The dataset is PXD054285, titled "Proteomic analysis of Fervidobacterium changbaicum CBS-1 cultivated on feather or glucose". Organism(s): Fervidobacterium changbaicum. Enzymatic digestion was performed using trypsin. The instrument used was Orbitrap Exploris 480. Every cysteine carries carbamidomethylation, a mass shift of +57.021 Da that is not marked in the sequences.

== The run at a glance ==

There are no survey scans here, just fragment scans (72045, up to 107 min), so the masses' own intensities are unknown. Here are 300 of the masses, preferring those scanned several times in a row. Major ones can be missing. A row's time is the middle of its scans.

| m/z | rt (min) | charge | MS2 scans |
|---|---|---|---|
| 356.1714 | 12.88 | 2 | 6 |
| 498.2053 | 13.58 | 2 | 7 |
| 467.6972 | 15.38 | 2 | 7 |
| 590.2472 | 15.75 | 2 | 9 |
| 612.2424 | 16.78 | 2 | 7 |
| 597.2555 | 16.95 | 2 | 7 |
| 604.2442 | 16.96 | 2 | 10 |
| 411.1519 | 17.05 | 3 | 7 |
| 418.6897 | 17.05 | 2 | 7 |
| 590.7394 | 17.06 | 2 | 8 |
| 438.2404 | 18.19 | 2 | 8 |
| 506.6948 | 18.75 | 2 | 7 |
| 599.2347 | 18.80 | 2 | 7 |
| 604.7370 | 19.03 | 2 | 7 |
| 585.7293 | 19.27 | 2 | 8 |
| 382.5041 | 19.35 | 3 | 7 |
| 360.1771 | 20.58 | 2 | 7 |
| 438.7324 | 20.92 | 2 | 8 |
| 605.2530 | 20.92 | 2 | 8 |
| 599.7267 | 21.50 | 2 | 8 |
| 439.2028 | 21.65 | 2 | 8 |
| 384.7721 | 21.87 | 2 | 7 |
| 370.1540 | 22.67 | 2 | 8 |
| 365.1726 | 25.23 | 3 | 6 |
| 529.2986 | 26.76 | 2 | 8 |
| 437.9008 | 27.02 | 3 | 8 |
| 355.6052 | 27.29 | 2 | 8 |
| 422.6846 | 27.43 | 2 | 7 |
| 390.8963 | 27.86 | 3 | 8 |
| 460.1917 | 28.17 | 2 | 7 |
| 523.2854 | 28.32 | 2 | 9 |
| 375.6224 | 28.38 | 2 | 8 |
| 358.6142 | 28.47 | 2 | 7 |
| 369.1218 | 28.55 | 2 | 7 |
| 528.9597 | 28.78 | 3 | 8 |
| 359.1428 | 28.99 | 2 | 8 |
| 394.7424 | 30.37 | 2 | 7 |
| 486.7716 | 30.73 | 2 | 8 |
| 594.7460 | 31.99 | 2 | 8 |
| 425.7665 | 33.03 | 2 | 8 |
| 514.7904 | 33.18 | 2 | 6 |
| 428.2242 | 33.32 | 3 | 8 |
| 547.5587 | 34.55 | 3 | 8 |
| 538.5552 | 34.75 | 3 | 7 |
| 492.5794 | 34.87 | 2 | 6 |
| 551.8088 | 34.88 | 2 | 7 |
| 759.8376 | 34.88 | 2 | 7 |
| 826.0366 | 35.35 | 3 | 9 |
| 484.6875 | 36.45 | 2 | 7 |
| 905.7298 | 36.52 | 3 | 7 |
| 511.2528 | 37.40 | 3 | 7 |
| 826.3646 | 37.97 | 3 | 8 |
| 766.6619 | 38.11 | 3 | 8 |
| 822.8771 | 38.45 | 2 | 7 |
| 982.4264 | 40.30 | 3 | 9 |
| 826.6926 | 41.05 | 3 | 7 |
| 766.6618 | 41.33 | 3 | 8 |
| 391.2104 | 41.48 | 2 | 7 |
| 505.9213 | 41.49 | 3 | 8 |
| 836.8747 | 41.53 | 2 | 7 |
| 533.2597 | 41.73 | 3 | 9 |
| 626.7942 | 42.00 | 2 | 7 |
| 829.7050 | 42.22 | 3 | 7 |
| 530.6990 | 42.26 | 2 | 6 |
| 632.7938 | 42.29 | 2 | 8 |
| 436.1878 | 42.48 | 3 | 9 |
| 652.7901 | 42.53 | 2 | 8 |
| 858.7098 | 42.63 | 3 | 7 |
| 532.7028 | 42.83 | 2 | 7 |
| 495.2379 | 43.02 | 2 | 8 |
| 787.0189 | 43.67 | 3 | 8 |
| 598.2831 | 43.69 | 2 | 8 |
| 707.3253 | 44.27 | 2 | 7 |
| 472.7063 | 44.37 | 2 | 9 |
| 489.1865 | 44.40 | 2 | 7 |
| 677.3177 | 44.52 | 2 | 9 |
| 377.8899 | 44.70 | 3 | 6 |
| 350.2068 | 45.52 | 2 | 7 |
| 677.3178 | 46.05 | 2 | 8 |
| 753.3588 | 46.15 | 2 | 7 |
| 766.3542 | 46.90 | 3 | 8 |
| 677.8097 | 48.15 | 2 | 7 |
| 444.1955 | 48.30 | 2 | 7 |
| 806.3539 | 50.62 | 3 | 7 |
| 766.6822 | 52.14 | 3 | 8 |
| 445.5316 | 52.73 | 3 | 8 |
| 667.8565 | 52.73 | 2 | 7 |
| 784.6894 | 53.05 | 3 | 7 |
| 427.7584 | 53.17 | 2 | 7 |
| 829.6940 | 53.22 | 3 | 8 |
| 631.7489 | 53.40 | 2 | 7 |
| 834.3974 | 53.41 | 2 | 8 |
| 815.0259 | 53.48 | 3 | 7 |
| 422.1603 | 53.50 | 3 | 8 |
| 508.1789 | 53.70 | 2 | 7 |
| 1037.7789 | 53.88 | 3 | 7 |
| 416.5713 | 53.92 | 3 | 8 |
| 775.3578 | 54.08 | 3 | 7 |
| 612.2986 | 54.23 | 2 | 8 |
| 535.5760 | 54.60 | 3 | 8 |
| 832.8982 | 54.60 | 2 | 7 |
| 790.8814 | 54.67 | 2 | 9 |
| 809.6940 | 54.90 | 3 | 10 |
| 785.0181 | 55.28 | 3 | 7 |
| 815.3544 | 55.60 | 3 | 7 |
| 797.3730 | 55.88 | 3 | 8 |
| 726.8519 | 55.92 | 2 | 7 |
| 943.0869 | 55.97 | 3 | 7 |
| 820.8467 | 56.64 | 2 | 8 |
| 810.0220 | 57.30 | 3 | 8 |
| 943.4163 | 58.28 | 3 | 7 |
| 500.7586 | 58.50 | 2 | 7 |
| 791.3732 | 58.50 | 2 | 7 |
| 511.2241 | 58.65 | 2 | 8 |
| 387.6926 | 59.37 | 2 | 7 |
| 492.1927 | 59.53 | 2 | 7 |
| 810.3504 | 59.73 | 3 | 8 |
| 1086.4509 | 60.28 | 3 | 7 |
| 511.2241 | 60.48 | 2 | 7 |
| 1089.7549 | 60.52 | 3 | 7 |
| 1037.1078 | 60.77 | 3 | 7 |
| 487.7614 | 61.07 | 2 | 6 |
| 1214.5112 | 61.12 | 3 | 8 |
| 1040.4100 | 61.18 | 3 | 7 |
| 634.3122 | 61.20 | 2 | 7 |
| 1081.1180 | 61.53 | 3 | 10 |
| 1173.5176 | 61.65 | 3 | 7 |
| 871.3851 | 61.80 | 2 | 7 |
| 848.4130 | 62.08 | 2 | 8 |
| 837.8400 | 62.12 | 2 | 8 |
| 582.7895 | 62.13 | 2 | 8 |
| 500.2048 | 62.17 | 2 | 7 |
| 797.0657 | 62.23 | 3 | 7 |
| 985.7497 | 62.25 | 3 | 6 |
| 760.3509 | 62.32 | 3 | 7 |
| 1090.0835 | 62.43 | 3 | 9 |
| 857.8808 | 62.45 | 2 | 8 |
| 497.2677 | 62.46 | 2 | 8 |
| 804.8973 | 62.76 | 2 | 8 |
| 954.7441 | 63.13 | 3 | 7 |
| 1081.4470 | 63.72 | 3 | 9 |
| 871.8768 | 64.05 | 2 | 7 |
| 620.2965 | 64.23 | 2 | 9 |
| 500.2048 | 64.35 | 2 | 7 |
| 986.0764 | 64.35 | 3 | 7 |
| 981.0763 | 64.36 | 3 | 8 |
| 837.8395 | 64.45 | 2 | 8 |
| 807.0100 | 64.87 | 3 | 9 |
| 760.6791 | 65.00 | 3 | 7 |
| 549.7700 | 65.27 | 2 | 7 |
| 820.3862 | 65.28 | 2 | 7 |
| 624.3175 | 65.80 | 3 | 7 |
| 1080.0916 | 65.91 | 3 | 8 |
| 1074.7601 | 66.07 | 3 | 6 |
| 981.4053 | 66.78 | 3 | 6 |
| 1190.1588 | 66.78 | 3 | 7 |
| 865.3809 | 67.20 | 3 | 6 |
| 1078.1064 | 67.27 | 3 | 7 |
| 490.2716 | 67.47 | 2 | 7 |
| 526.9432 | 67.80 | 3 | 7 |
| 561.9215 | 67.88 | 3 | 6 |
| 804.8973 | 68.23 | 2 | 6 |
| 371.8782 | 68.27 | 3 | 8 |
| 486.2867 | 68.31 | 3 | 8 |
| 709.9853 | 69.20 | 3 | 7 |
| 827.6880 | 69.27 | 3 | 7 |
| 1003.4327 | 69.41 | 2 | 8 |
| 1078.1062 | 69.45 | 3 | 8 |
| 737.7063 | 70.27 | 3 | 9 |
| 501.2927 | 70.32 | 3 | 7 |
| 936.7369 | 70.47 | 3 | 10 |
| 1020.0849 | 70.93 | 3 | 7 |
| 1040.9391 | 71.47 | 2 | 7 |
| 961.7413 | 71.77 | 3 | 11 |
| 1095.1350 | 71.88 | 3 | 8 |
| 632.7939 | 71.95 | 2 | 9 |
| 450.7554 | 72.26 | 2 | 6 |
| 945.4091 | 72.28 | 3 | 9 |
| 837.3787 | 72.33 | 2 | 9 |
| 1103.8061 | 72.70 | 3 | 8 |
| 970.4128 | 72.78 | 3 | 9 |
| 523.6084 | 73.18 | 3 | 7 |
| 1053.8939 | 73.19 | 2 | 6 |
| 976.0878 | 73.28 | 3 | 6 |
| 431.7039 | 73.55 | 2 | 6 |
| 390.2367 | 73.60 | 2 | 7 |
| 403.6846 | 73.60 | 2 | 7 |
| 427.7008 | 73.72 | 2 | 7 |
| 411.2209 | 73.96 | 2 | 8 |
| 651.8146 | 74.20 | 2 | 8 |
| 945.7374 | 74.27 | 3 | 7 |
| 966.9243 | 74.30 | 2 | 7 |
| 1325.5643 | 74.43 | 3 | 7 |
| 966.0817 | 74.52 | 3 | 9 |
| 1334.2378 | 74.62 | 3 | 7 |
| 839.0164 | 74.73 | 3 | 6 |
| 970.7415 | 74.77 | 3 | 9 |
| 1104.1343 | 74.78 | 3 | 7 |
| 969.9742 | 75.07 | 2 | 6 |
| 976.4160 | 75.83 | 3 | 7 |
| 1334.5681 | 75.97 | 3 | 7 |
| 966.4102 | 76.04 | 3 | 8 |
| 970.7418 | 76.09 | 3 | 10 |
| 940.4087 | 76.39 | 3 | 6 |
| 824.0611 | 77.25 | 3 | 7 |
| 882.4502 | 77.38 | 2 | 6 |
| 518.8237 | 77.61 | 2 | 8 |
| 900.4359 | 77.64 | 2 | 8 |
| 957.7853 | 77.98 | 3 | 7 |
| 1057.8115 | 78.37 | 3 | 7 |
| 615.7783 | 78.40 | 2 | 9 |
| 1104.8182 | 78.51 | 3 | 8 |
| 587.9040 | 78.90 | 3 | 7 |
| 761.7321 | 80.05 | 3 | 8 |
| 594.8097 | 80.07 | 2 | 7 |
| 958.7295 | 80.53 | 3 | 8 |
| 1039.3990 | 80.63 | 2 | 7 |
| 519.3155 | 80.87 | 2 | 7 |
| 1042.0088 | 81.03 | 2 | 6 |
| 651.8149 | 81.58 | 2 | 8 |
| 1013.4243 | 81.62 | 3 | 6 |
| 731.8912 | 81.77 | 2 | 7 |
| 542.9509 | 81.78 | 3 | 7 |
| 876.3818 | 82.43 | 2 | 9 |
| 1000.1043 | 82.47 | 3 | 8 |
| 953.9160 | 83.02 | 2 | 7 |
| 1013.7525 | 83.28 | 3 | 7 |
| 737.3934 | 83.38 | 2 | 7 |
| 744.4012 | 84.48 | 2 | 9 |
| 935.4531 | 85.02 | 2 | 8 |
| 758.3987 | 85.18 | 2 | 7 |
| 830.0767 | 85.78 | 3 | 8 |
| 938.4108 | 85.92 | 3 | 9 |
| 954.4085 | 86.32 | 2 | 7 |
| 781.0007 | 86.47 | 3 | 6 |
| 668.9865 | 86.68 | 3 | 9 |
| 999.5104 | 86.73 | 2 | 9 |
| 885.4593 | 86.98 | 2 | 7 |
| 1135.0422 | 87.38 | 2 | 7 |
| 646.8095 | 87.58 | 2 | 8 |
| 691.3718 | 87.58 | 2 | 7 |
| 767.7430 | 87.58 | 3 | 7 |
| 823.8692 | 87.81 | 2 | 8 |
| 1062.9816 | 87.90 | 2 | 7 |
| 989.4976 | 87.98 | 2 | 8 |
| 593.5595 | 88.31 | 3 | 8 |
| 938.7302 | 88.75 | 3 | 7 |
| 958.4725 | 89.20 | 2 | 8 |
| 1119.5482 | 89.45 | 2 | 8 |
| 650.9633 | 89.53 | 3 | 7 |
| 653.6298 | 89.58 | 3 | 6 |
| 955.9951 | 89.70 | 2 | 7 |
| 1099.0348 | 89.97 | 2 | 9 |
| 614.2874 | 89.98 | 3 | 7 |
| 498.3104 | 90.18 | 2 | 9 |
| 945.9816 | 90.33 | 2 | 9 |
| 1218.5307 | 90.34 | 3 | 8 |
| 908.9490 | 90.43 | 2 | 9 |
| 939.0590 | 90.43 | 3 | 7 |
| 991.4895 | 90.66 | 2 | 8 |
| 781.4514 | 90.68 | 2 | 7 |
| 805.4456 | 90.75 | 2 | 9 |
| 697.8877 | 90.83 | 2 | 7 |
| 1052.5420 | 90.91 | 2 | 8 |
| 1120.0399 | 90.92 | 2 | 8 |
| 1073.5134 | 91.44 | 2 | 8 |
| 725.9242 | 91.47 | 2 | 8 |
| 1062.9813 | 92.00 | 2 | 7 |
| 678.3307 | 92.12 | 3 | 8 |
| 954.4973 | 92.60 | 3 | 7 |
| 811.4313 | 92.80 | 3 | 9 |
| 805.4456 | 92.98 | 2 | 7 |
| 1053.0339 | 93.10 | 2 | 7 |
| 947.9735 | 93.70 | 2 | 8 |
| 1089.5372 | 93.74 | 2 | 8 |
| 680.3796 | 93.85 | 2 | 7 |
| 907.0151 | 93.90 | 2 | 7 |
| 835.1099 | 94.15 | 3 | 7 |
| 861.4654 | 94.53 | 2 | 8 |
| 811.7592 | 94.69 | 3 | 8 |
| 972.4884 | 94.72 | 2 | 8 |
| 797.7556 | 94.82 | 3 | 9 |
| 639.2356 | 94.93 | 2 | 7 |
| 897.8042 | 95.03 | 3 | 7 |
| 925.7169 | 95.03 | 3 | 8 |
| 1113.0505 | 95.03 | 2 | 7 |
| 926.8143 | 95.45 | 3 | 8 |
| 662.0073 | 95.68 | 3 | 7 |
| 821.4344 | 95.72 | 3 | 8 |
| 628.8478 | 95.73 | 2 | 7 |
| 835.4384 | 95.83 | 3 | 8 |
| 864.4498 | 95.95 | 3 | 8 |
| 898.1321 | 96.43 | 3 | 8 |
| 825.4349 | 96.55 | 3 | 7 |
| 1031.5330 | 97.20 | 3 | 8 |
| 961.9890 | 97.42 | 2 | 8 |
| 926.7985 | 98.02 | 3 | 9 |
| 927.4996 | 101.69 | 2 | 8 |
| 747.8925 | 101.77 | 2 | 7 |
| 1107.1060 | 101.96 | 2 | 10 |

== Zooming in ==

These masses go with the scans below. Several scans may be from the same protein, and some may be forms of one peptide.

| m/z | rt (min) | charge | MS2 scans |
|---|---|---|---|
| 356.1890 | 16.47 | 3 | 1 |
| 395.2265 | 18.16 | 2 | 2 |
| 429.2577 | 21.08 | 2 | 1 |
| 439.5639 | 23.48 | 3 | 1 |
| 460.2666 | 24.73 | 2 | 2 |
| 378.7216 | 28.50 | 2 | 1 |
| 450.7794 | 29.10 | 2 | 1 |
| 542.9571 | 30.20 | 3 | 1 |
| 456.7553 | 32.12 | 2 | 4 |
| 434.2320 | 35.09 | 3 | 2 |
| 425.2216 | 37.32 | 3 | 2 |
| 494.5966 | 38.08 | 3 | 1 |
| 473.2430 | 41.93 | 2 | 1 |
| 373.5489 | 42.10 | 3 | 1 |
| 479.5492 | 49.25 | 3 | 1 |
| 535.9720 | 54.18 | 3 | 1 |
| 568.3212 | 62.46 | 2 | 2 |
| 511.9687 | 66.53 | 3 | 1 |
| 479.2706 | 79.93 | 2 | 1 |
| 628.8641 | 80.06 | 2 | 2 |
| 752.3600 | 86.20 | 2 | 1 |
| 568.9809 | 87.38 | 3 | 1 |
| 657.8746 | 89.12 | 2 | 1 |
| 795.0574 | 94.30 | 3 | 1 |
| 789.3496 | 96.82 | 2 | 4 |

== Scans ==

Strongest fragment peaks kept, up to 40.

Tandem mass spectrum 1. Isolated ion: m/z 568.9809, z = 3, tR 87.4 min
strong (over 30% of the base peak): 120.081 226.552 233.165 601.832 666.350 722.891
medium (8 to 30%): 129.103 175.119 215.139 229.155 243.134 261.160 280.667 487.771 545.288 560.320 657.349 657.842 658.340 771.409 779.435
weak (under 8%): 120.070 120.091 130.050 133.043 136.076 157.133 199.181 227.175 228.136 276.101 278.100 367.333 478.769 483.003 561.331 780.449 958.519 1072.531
Likeliest peptide: FLLELDSVLDTQRR, probability 99%
Assigned peaks: immonium F (120.08); y(1) (175.12); internal-LL-CO (199.18); internal-LE-CO (215.14); internal-LL (227.18); a(2) (233.17); internal-LE (243.13); b(2) (261.16); y(4)²⁺ (280.67); y(8)-H2O²⁺ (478.77); y(8)²⁺ (487.77); y(9)²⁺ (545.29); y(4) (560.32); y(10)²⁺ (601.83); y(5)-H2O (657.35); y(11)-NH3²⁺ (657.84); y(11)-NH3²⁺ isotope (658.34); y(11)²⁺ (666.35); y(12)²⁺ (722.89); y(6)-NH3 (771.41); y(13)²⁺ (779.44); y(9)-NH3 (1072.53)

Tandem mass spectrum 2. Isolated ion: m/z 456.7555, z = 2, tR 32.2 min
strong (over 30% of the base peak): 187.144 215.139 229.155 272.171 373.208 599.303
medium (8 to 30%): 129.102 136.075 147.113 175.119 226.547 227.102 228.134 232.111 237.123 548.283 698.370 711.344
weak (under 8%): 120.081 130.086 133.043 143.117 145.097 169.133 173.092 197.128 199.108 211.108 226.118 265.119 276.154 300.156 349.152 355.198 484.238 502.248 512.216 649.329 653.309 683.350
Likeliest peptide: TLVPEPEK, probability 99%
Assigned peaks: y(1)-H2O (129.10); y(1)-NH3 (130.09); y(1) (147.11); a(2) (187.14); b(2)-H2O (197.13); internal-PE-CO (199.11); b(2) (215.14); internal-PE (227.10); y(2) (276.15); y(5)²⁺ (300.16); y(3)-H2O (355.20); y(3) (373.21); y(4)-H2O (484.24); y(4) (502.25); y(5) (599.30); y(6) (698.37)

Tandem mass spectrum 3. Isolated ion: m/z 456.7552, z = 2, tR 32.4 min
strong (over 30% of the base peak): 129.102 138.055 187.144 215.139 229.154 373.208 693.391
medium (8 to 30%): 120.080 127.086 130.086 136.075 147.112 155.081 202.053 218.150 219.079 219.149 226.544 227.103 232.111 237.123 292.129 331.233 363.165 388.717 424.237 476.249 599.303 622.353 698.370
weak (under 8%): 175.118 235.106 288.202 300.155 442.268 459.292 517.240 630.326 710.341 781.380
The same precursor as scan 2 and at about the same time. Shared peaks include scan 2's b(2), y(1), y(3), y(5), y(5)²⁺ and y(6).
Likeliest peptide: TLVPEPEK, probability 95%
Assigned peaks: y(1)-H2O (129.10); y(1)-NH3 (130.09); y(1) (147.11); a(2) (187.14); b(2) (215.14); y(5)²⁺ (300.16); y(3) (373.21); y(5) (599.30); y(6) (698.37)
Likely also present: AM[Oxidation]AYQIAK (2+), giving y(2) (218.15); b(2) (219.08); y(3) (331.23); y(4) (459.29); y(5) (622.35); y(6) (693.39)

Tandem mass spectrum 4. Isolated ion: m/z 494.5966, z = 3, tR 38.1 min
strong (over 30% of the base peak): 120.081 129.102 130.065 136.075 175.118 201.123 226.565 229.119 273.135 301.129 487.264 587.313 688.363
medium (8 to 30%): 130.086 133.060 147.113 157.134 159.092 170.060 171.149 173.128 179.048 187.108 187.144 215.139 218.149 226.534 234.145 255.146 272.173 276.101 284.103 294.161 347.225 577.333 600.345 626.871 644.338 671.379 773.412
Likeliest peptide: LAGKYDYALSQPR, probability 90%
Assigned peaks: immonium Y (136.08); a(2) (157.13); y(1) (175.12); y(2)-NH3 (255.15); y(2) (272.17); y(4) (487.26); y(5) (600.35); y(6) (671.38)

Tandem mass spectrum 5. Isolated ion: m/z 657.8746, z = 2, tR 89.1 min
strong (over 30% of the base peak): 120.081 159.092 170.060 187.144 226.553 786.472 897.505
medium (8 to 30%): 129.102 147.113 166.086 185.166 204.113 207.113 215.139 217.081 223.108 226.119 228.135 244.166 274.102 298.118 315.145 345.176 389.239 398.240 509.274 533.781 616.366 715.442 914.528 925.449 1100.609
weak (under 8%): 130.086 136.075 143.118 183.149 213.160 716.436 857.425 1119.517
Likeliest peptide: TLWQAVNLLEK, probability 99%
Assigned peaks: y(1)-H2O (129.10); y(1)-NH3 (130.09); y(1) (147.11); immonium W (159.09); a(2) (187.14); b(2) (215.14); internal-NL (228.14); internal-WQ (315.15); y(3) (389.24); internal-AVNL (398.24); y(5) (616.37); y(7) (786.47); y(8)-NH3 (897.51); y(8) (914.53); y(9) (1100.61)

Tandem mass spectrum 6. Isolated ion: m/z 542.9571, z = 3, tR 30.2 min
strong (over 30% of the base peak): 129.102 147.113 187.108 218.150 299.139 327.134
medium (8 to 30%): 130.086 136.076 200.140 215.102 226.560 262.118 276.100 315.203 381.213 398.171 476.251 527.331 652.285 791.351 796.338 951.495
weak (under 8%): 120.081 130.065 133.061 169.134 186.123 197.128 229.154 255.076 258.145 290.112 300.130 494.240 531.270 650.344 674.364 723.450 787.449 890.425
Likeliest peptide: DVLGKYPHQISGGQK, probability 90%
Assigned peaks: y(1)-H2O (129.10); y(1)-NH3 (130.09); immonium Y (136.08); y(1) (147.11); a(2) (187.11); b(2) (215.10); y(2)-NH3 (258.15); y(5) (476.25); y(12)²⁺ (650.34); y(9) (951.50)
Likely also present: NGQLM[Oxidation]PVVGR (2+), giving b(3) (300.13); y(5) (527.33); y(6) (674.36); y(7) (787.45)

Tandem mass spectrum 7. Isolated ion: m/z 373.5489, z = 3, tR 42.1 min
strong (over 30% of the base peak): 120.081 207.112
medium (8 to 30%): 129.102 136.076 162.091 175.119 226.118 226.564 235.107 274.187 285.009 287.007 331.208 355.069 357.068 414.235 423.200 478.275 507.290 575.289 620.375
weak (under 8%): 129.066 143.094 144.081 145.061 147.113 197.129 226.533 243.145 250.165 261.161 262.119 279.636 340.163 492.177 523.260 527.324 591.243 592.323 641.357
Likeliest peptide: KVEGINFGVR, probability 99%
Assigned peaks: immonium F (120.08); y(1) (175.12); y(2) (274.19); y(3) (331.21); b(4) (414.24); y(4) (478.28); b(5) (527.32); y(5)-NH3 (575.29); y(5) (592.32); b(6) (641.36)

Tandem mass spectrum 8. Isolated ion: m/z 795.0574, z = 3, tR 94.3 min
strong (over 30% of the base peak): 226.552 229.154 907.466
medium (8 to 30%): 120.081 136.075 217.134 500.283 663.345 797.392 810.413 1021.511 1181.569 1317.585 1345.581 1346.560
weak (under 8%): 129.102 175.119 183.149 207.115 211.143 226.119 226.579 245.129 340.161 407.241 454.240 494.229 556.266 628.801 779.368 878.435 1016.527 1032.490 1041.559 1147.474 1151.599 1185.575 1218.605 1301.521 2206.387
Likeliest peptide: VHAVFQDPFASYNPFYPVER, probability 90%
Assigned peaks: immonium F (120.08); immonium Y (136.08); y(1) (175.12); b(4) (407.24); y(7)²⁺ (454.24); y(4) (500.28); y(5) (663.35); b(7) (797.39); y(6) (810.41); y(7) (907.47); y(8) (1021.51); b(11)-H2O (1181.57)

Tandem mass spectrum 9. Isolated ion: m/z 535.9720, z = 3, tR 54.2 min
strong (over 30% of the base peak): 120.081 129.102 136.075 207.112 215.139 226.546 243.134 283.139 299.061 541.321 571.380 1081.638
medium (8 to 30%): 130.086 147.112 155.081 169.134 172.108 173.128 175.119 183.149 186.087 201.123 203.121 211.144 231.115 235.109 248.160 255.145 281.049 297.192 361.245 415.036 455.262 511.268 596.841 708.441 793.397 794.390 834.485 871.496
Likeliest peptide: IEPGQPIYHPLLTK, probability 99%
Assigned peaks: y(1)-H2O (129.10); y(1)-NH3 (130.09); immonium Y (136.08); y(1) (147.11); internal-PG (155.08); internal-PI-CO (183.15); internal-GQ (186.09); internal-PI (211.14); a(2) (215.14); b(2) (243.13); y(2) (248.16); internal-PGQ (283.14); y(3) (361.25); y(12)³⁺ (455.26); internal-PIYH (511.27); y(9)²⁺ (541.32); y(5) (571.38); y(10)-NH3²⁺ (596.84); y(6) (708.44); y(7) (871.50); y(9) (1081.64)

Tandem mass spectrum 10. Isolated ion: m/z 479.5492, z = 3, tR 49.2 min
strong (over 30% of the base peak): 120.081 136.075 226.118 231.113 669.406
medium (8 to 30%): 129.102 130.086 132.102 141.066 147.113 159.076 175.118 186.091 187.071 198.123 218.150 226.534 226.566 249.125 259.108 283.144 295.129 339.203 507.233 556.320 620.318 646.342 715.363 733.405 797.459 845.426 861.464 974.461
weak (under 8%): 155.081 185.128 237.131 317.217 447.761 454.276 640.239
Likeliest peptide: EFGEEDFEHVAK, probability 99%
Assigned peaks: immonium F (120.08); y(1)-H2O (129.10); y(1)-NH3 (130.09); y(1) (147.11); y(2) (218.15); a(2) (249.13); b(2)-H2O (259.11); y(3) (317.22); y(4) (454.28); y(7) (845.43); y(8) (974.46)

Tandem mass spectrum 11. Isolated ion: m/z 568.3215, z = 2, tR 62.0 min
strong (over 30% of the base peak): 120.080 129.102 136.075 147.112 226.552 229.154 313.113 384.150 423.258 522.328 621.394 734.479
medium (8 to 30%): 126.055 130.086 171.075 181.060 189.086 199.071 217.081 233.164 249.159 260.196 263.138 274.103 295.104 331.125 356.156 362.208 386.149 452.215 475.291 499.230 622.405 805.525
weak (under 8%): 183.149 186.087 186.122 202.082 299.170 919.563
Likeliest peptide: ESNALVVYIK, probability 99%
Assigned peaks: y(1)-H2O (129.10); y(1)-NH3 (130.09); immonium Y (136.08); y(1) (147.11); internal-NA (186.09); a(2) (189.09); b(2)-H2O (199.07); internal-SN (202.08); b(2) (217.08); y(2) (260.20); internal-VY (263.14); internal-NAL (299.17); b(3)-H2O (313.11); b(3) (331.13); internal-VVY (362.21); b(4)-H2O (384.15); y(3) (423.26); internal-LVVY (475.29); y(4) (522.33); y(5) (621.39); y(6) (734.48); y(7) (805.53); y(8) (919.56)

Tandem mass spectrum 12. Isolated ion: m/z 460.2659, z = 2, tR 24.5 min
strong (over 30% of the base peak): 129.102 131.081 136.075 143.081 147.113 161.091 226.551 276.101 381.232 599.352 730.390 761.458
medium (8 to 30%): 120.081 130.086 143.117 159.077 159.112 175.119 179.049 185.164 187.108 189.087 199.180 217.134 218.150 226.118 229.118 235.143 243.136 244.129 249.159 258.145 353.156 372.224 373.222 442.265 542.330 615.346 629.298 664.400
Likeliest peptide: SAPFKIEK, probability 50%
Assigned peaks: immonium F (120.08); y(1)-H2O (129.10); y(1)-NH3 (130.09); a(2) (131.08); y(1) (147.11); b(2) (159.08); y(2)-H2O (258.15); y(6)-H2O²⁺ (372.22); internal-PFK (373.22); y(6)²⁺ (381.23); y(5) (664.40); y(6) (761.46)

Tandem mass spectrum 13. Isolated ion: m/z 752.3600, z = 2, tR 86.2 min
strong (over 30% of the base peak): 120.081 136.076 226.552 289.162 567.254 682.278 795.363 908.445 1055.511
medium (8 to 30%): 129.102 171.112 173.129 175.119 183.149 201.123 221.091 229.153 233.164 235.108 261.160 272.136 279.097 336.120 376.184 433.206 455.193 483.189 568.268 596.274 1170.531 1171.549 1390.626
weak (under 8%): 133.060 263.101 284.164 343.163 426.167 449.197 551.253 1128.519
Likeliest peptide: IGYDFIIDYDNR, probability 99%
Assigned peaks: immonium F (120.08); immonium Y (136.08); b(2) (171.11); y(1) (175.12); internal-GY (221.09); internal-FI-CO (233.16); internal-DF-CO (235.11); internal-FI (261.16); internal-DF (263.10); y(2)-NH3 (272.14); internal-YD (279.10); y(2) (289.16); internal-GYD (336.12); internal-DFI (376.18); internal-YDF (426.17); b(4) (449.20); internal-GYDF (483.19); y(4) (567.25); b(5) (596.27); y(5) (682.28); y(6) (795.36); y(7) (908.45); y(8) (1055.51); y(9) (1170.53); y(11) (1390.63)

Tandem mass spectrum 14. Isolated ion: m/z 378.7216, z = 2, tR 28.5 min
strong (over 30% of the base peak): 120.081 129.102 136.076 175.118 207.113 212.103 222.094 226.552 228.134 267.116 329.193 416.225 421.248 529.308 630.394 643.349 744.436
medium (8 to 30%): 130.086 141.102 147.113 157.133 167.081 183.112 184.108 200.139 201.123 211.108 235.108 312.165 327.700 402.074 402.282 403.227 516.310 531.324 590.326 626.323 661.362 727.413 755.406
Likeliest peptide: LNLSPGR, probability 99%
Assigned peaks: y(1) (175.12); a(2) (200.14); b(2)-NH3 (211.11); b(2) (228.13); y(3)-NH3 (312.17); y(3) (329.19); y(4) (416.23); y(5) (529.31); y(6)-NH3 (626.32); y(6) (643.35)
Likely also present: MYPNVEVKR (3+), giving y(3) (402.28); y(4) (531.32); y(5) (630.39); y(6) (744.44)

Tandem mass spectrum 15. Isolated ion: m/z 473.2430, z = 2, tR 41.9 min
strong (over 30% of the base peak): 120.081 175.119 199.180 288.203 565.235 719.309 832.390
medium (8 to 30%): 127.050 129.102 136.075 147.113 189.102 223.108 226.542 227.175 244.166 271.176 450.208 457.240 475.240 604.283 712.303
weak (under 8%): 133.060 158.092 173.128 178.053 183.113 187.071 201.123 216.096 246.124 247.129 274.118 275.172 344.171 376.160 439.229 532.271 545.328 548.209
Likeliest peptide: IIDENWR, probability 99%
Assigned peaks: y(1)-NH3 (158.09); y(1) (175.12); a(2) (199.18); b(2) (227.18); y(2)-NH3 (344.17); y(3) (475.24); y(4) (604.28); y(5) (719.31); y(6) (832.39)

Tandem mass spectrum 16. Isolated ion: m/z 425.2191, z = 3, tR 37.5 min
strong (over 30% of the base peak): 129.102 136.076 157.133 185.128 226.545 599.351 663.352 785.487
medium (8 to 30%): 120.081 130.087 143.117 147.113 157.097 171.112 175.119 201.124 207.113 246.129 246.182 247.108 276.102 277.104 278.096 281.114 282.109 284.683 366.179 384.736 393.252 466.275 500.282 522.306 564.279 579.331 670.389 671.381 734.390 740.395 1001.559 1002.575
Likeliest peptide: QYLEEVEHVK, probability 90%
Assigned peaks: y(1)-H2O (129.10); y(1)-NH3 (130.09); immonium Y (136.08); y(1) (147.11); y(2) (246.18); b(9)²⁺ (564.28); y(6) (740.40)

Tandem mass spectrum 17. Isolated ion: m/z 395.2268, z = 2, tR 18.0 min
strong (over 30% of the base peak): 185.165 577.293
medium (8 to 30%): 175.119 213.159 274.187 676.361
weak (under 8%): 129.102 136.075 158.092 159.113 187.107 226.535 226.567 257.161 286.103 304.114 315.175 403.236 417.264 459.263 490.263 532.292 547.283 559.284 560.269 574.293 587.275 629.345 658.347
Likeliest peptide: LVSSEVR, probability 99%
Assigned peaks: y(1)-NH3 (158.09); internal-VS-CO (159.11); y(1) (175.12); a(2) (185.17); internal-VS (187.11); b(2) (213.16); y(2)-NH3 (257.16); y(2) (274.19); internal-SSE-H2O (286.10); internal-SSE (304.11); y(4) (490.26); y(5)-H2O (559.28); y(5)-NH3 (560.27); y(5) (577.29); y(6)-H2O (658.35); y(6) (676.36)

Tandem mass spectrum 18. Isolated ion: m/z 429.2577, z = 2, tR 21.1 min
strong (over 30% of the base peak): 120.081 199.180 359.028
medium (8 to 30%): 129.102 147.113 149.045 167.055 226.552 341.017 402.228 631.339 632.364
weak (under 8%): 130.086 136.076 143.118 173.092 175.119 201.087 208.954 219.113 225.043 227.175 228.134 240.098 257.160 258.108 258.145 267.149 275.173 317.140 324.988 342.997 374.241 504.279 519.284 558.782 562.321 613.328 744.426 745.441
Likeliest peptide: LIEQVQK, probability 98%
Assigned peaks: y(1)-H2O (129.10); y(1)-NH3 (130.09); y(1) (147.11); a(2) (199.18); b(2) (227.18); y(2)-H2O (257.16); y(2)-NH3 (258.15); y(2) (275.17); y(3) (374.24); y(5)-H2O (613.33); y(5) (631.34); y(6) (744.43)

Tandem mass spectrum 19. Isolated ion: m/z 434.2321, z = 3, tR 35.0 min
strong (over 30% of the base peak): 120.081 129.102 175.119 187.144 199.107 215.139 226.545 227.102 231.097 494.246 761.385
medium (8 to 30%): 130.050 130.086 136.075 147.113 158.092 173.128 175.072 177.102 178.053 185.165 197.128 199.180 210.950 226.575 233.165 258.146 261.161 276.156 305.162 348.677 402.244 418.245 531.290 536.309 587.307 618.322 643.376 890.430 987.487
Against scan 2, the neutral mass is about 388.18 Da heavier. Recurring here: that scan's b(2), y(1) and y(2). Shifted by that mass, divided by the ion's charge: scan 2's y(3) to 761.39 (y(6) here), y(4) to 890.43 (y(7) here), y(5) to 987.49 (y(8) here), y(5)²⁺ to 494.25 (y(8)²⁺ here).
Likeliest peptide: TLVPEPEKMEK, probability 99%
Assigned peaks: y(1)-H2O (129.10); y(1)-NH3 (130.09); y(1) (147.11); a(2) (187.14); b(2)-H2O (197.13); b(2) (215.14); y(2)-H2O (258.15); y(2) (276.16); y(8)²⁺ (494.25); y(6) (761.39); y(7) (890.43); y(8) (987.49)

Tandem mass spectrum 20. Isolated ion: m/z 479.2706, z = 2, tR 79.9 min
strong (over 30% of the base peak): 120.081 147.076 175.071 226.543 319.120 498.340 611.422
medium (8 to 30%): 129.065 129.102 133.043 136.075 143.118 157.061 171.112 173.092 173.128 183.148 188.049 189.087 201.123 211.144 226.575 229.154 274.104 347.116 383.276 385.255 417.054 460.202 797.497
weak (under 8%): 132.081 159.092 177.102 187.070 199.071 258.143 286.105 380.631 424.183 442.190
Likeliest peptide: CWILRPL, probability 98%
Assigned peaks: a(1) (133.04); immonium W (159.09); y(2)-H2O (211.14); y(2) (229.15); a(2) (319.12); b(2) (347.12); internal-ILR (383.28); y(3) (385.26); b(3)-H2O (442.19); b(3) (460.20); y(4) (498.34); y(5) (611.42); y(6) (797.50)

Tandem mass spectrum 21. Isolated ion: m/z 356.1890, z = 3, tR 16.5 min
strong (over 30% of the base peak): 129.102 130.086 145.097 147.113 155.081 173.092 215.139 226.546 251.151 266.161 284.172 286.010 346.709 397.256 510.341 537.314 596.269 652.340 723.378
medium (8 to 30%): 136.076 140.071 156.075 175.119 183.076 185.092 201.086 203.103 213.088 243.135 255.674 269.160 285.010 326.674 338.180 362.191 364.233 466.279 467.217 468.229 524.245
Likeliest peptide: LETADAYRK, probability 99%
Assigned peaks: y(1)-H2O (129.10); y(1)-NH3 (130.09); immonium Y (136.08); y(1) (147.11); a(2) (215.14); b(2) (243.14); y(4)²⁺ (269.16); y(5)²⁺ (326.67); y(6)²⁺ (362.19); y(3) (466.28); y(8)-H2O²⁺ (468.23); y(4) (537.31); y(5) (652.34); y(6) (723.38)

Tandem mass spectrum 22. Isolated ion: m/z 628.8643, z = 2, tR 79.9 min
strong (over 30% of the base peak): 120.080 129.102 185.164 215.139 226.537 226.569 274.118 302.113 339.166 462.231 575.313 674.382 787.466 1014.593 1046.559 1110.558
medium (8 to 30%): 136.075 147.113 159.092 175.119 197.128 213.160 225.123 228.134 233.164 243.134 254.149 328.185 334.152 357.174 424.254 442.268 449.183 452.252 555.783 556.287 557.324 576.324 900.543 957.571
Likeliest peptide: ELGGLLVIGTER, probability 99%
Assigned peaks: y(1) (175.12); internal-LV-CO (185.16); internal-LV (213.16); a(2) (215.14); b(2)-H2O (225.12); internal-LGG (228.13); b(2) (243.13); b(4)-H2O (339.17); b(4) (357.17); y(8)-NH3²⁺ (442.27); b(5)-H2O (452.25); y(4) (462.23); y(5) (575.31); y(6) (674.38); y(7) (787.47); y(8) (900.54); y(9) (957.57); y(10) (1014.59)

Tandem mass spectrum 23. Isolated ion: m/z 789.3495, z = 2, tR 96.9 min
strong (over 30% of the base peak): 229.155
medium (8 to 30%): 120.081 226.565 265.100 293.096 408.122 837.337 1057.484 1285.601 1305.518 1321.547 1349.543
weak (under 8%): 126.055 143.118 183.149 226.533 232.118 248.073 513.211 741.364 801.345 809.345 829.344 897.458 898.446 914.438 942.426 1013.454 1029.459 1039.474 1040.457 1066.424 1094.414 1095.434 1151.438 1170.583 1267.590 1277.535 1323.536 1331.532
Likeliest peptide: unknown

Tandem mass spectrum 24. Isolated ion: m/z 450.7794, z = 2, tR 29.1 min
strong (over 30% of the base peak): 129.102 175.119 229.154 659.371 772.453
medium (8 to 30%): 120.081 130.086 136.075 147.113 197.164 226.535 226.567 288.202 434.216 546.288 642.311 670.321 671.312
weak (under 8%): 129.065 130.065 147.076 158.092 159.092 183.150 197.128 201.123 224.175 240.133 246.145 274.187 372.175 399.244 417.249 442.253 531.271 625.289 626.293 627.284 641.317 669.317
Likeliest peptide: KLLEELR, probability 90% / KIIEELR, probability 10%
Assigned peaks (top candidate): y(1)-NH3 (158.09); y(1) (175.12); b(2)-H2O (224.18); y(2) (288.20); internal-LEE (372.18); y(3) (417.25); y(4) (546.29); y(5) (659.37); y(6) (772.45)

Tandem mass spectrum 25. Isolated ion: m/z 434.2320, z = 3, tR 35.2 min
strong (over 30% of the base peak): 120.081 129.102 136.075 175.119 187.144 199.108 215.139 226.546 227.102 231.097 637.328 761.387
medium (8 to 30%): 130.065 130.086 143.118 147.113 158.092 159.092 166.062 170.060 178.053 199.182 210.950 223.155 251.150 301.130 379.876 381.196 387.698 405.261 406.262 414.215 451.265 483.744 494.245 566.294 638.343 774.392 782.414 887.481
Same precursor as scan 19 and at about the same time. Shared peaks include that scan's b(2), y(1), y(6) and y(8)²⁺.
Likeliest peptide: TLVPEPEKMEK, probability 90%
Assigned peaks: y(1)-H2O (129.10); y(1)-NH3 (130.09); y(1) (147.11); a(2) (187.14); b(2) (215.14); y(6)²⁺ (381.20); y(8)²⁺ (494.25); y(6) (761.39)

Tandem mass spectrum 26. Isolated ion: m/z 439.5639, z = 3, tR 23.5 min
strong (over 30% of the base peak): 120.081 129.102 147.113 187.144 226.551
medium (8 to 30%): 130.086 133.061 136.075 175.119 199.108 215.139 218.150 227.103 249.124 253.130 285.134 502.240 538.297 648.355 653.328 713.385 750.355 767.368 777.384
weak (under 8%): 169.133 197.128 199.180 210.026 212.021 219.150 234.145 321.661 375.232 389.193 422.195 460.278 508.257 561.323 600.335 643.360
Relative to scan 19, this peptide measures about 16.00 Da heavier. The peaks in common include that scan's b(2) and y(1). Shifted by that mass, divided by the ion's charge: that scan's y(6) to 777.38, y(8)²⁺ to 502.24.
Likeliest peptide: TLVPEPEKM[Oxidation]EK, probability 90%
Assigned peaks: y(1)-H2O (129.10); y(1)-NH3 (130.09); y(1) (147.11); a(2) (187.14); b(2)-H2O (197.13); b(2) (215.14); y(6)²⁺ (389.19); y(8)²⁺ (502.24); y(6)-CH4SO (713.39); y(6) (777.38)

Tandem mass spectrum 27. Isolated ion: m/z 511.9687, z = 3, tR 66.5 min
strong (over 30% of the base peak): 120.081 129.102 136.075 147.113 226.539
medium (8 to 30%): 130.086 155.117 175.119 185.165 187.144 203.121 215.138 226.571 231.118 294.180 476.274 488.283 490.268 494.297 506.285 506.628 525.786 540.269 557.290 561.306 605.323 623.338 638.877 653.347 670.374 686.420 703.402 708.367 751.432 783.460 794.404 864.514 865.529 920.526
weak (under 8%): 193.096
Likeliest peptide: KEGLEIIKESLFK, probability 99%
Assigned peaks: immonium F (120.08); y(1)-H2O (129.10); y(1)-NH3 (130.09); y(1) (147.11); y(2) (294.18); y(4) (494.30); precursor-NH3³⁺ (506.29); b(5)-NH3 (540.27); b(5) (557.29); y(5)-H2O (605.32); y(5) (623.34); y(11)²⁺ (638.88); b(6)-NH3 (653.35); b(6) (670.37); y(12)²⁺ (703.40); y(6) (751.43); b(7) (783.46); y(7) (864.51)

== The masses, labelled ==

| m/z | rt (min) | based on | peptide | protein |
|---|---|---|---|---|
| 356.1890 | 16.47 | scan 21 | LETADAYRK | MFS transporter (A0ABX5QPQ0) |
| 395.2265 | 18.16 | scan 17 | LVSSEVR | MFS transporter (A0ABX5QPQ0) |
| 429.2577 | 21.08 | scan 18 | LIEQVQK | secA |
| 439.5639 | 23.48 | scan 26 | TLVPEPEKM[Oxidation]EK | MFS transporter (A0ABX5QPQ0) |
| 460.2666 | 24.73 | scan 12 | SAPFKIEK (uncertain) | Uncharacterized protein (A0ABX5QPW3), if the peptide is right |
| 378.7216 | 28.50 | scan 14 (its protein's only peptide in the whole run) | LNLSPGR | Uncharacterized protein (A0ABX5QSD0) (rests on one peptide) |
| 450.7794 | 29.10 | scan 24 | KLLEELR | ABC transporter ATP-binding protein (A0ABX5QQ22) |
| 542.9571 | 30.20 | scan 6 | DVLGKYPHQISGGQK | ABC transporter ATP-binding protein (A0ABX5QQ22) |
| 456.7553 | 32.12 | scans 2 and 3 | TLVPEPEK | MFS transporter (A0ABX5QPQ0) |
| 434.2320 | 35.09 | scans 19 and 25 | TLVPEPEKMEK | MFS transporter (A0ABX5QPQ0) |
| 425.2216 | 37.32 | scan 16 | QYLEEVEHVK | secA |
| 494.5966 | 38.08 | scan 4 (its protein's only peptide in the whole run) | LAGKYDYALSQPR | DUF327 domain-containing protein (A0ABX5QPI5) (rests on one peptide) |
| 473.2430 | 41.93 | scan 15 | IIDENWR | secA |
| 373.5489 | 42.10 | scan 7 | KVEGINFGVR | secA |
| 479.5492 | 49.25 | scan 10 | EFGEEDFEHVAK | secA |
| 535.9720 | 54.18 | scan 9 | IEPGQPIYHPLLTK | secA |
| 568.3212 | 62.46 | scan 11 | ESNALVVYIK | Uncharacterized protein (A0ABX5QPW3) |
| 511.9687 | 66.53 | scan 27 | KEGLEIIKESLFK | ABC transporter ATP-binding protein (A0ABX5QQ22) |
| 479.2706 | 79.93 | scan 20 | CWILRPL | ABC transporter ATP-binding protein (A0ABX5QQ22) |
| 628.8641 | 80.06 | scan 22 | ELGGLLVIGTER | secA |
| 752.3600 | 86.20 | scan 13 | IGYDFIIDYDNR | Uncharacterized protein (A0ABX5QPW3) |
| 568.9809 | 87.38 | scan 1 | FLLELDSVLDTQRR | secA |
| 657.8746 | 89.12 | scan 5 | TLWQAVNLLEK | ABC transporter ATP-binding protein (A0ABX5QQ22) |
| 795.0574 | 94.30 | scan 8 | VHAVFQDPFASYNPFYPVER | ABC transporter ATP-binding protein (A0ABX5QQ22) |
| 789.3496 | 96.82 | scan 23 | no label | - |

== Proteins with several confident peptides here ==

- Scans 1, 7, 9, 10, 15, 16, 18 and 22: 8 peptides of Protein translocase subunit SecA (secA, A0AAE5XBY8). These scans cover residues 551-562, 613-643, 645-658, 746-757 and 763-779 of its 870 residues.
- Scans 2, 3, 17, 19, 21, 25 and 26: 4 peptides of MFS transporter (CBS1_00695, A0ABX5QPQ0). These scans cover residues 168-176, 197-207 and 333-339 of its 400 residues.
- Scans 5, 6, 8, 20, 24 and 27: 6 peptides of ABC transporter ATP-binding protein (CBS1_00750, A0ABX5QQ22). These scans cover residues 91-121, 127-139, 146-160, 168-174 and 195-201 of its 268 residues.
- Scans 11 and 13: 2 peptides of Uncharacterized protein (CBS1_00945, A0ABX5QPW3). These scans cover residues 22-31 and 45-56 of its 109 residues. Scan 12 may belong here too.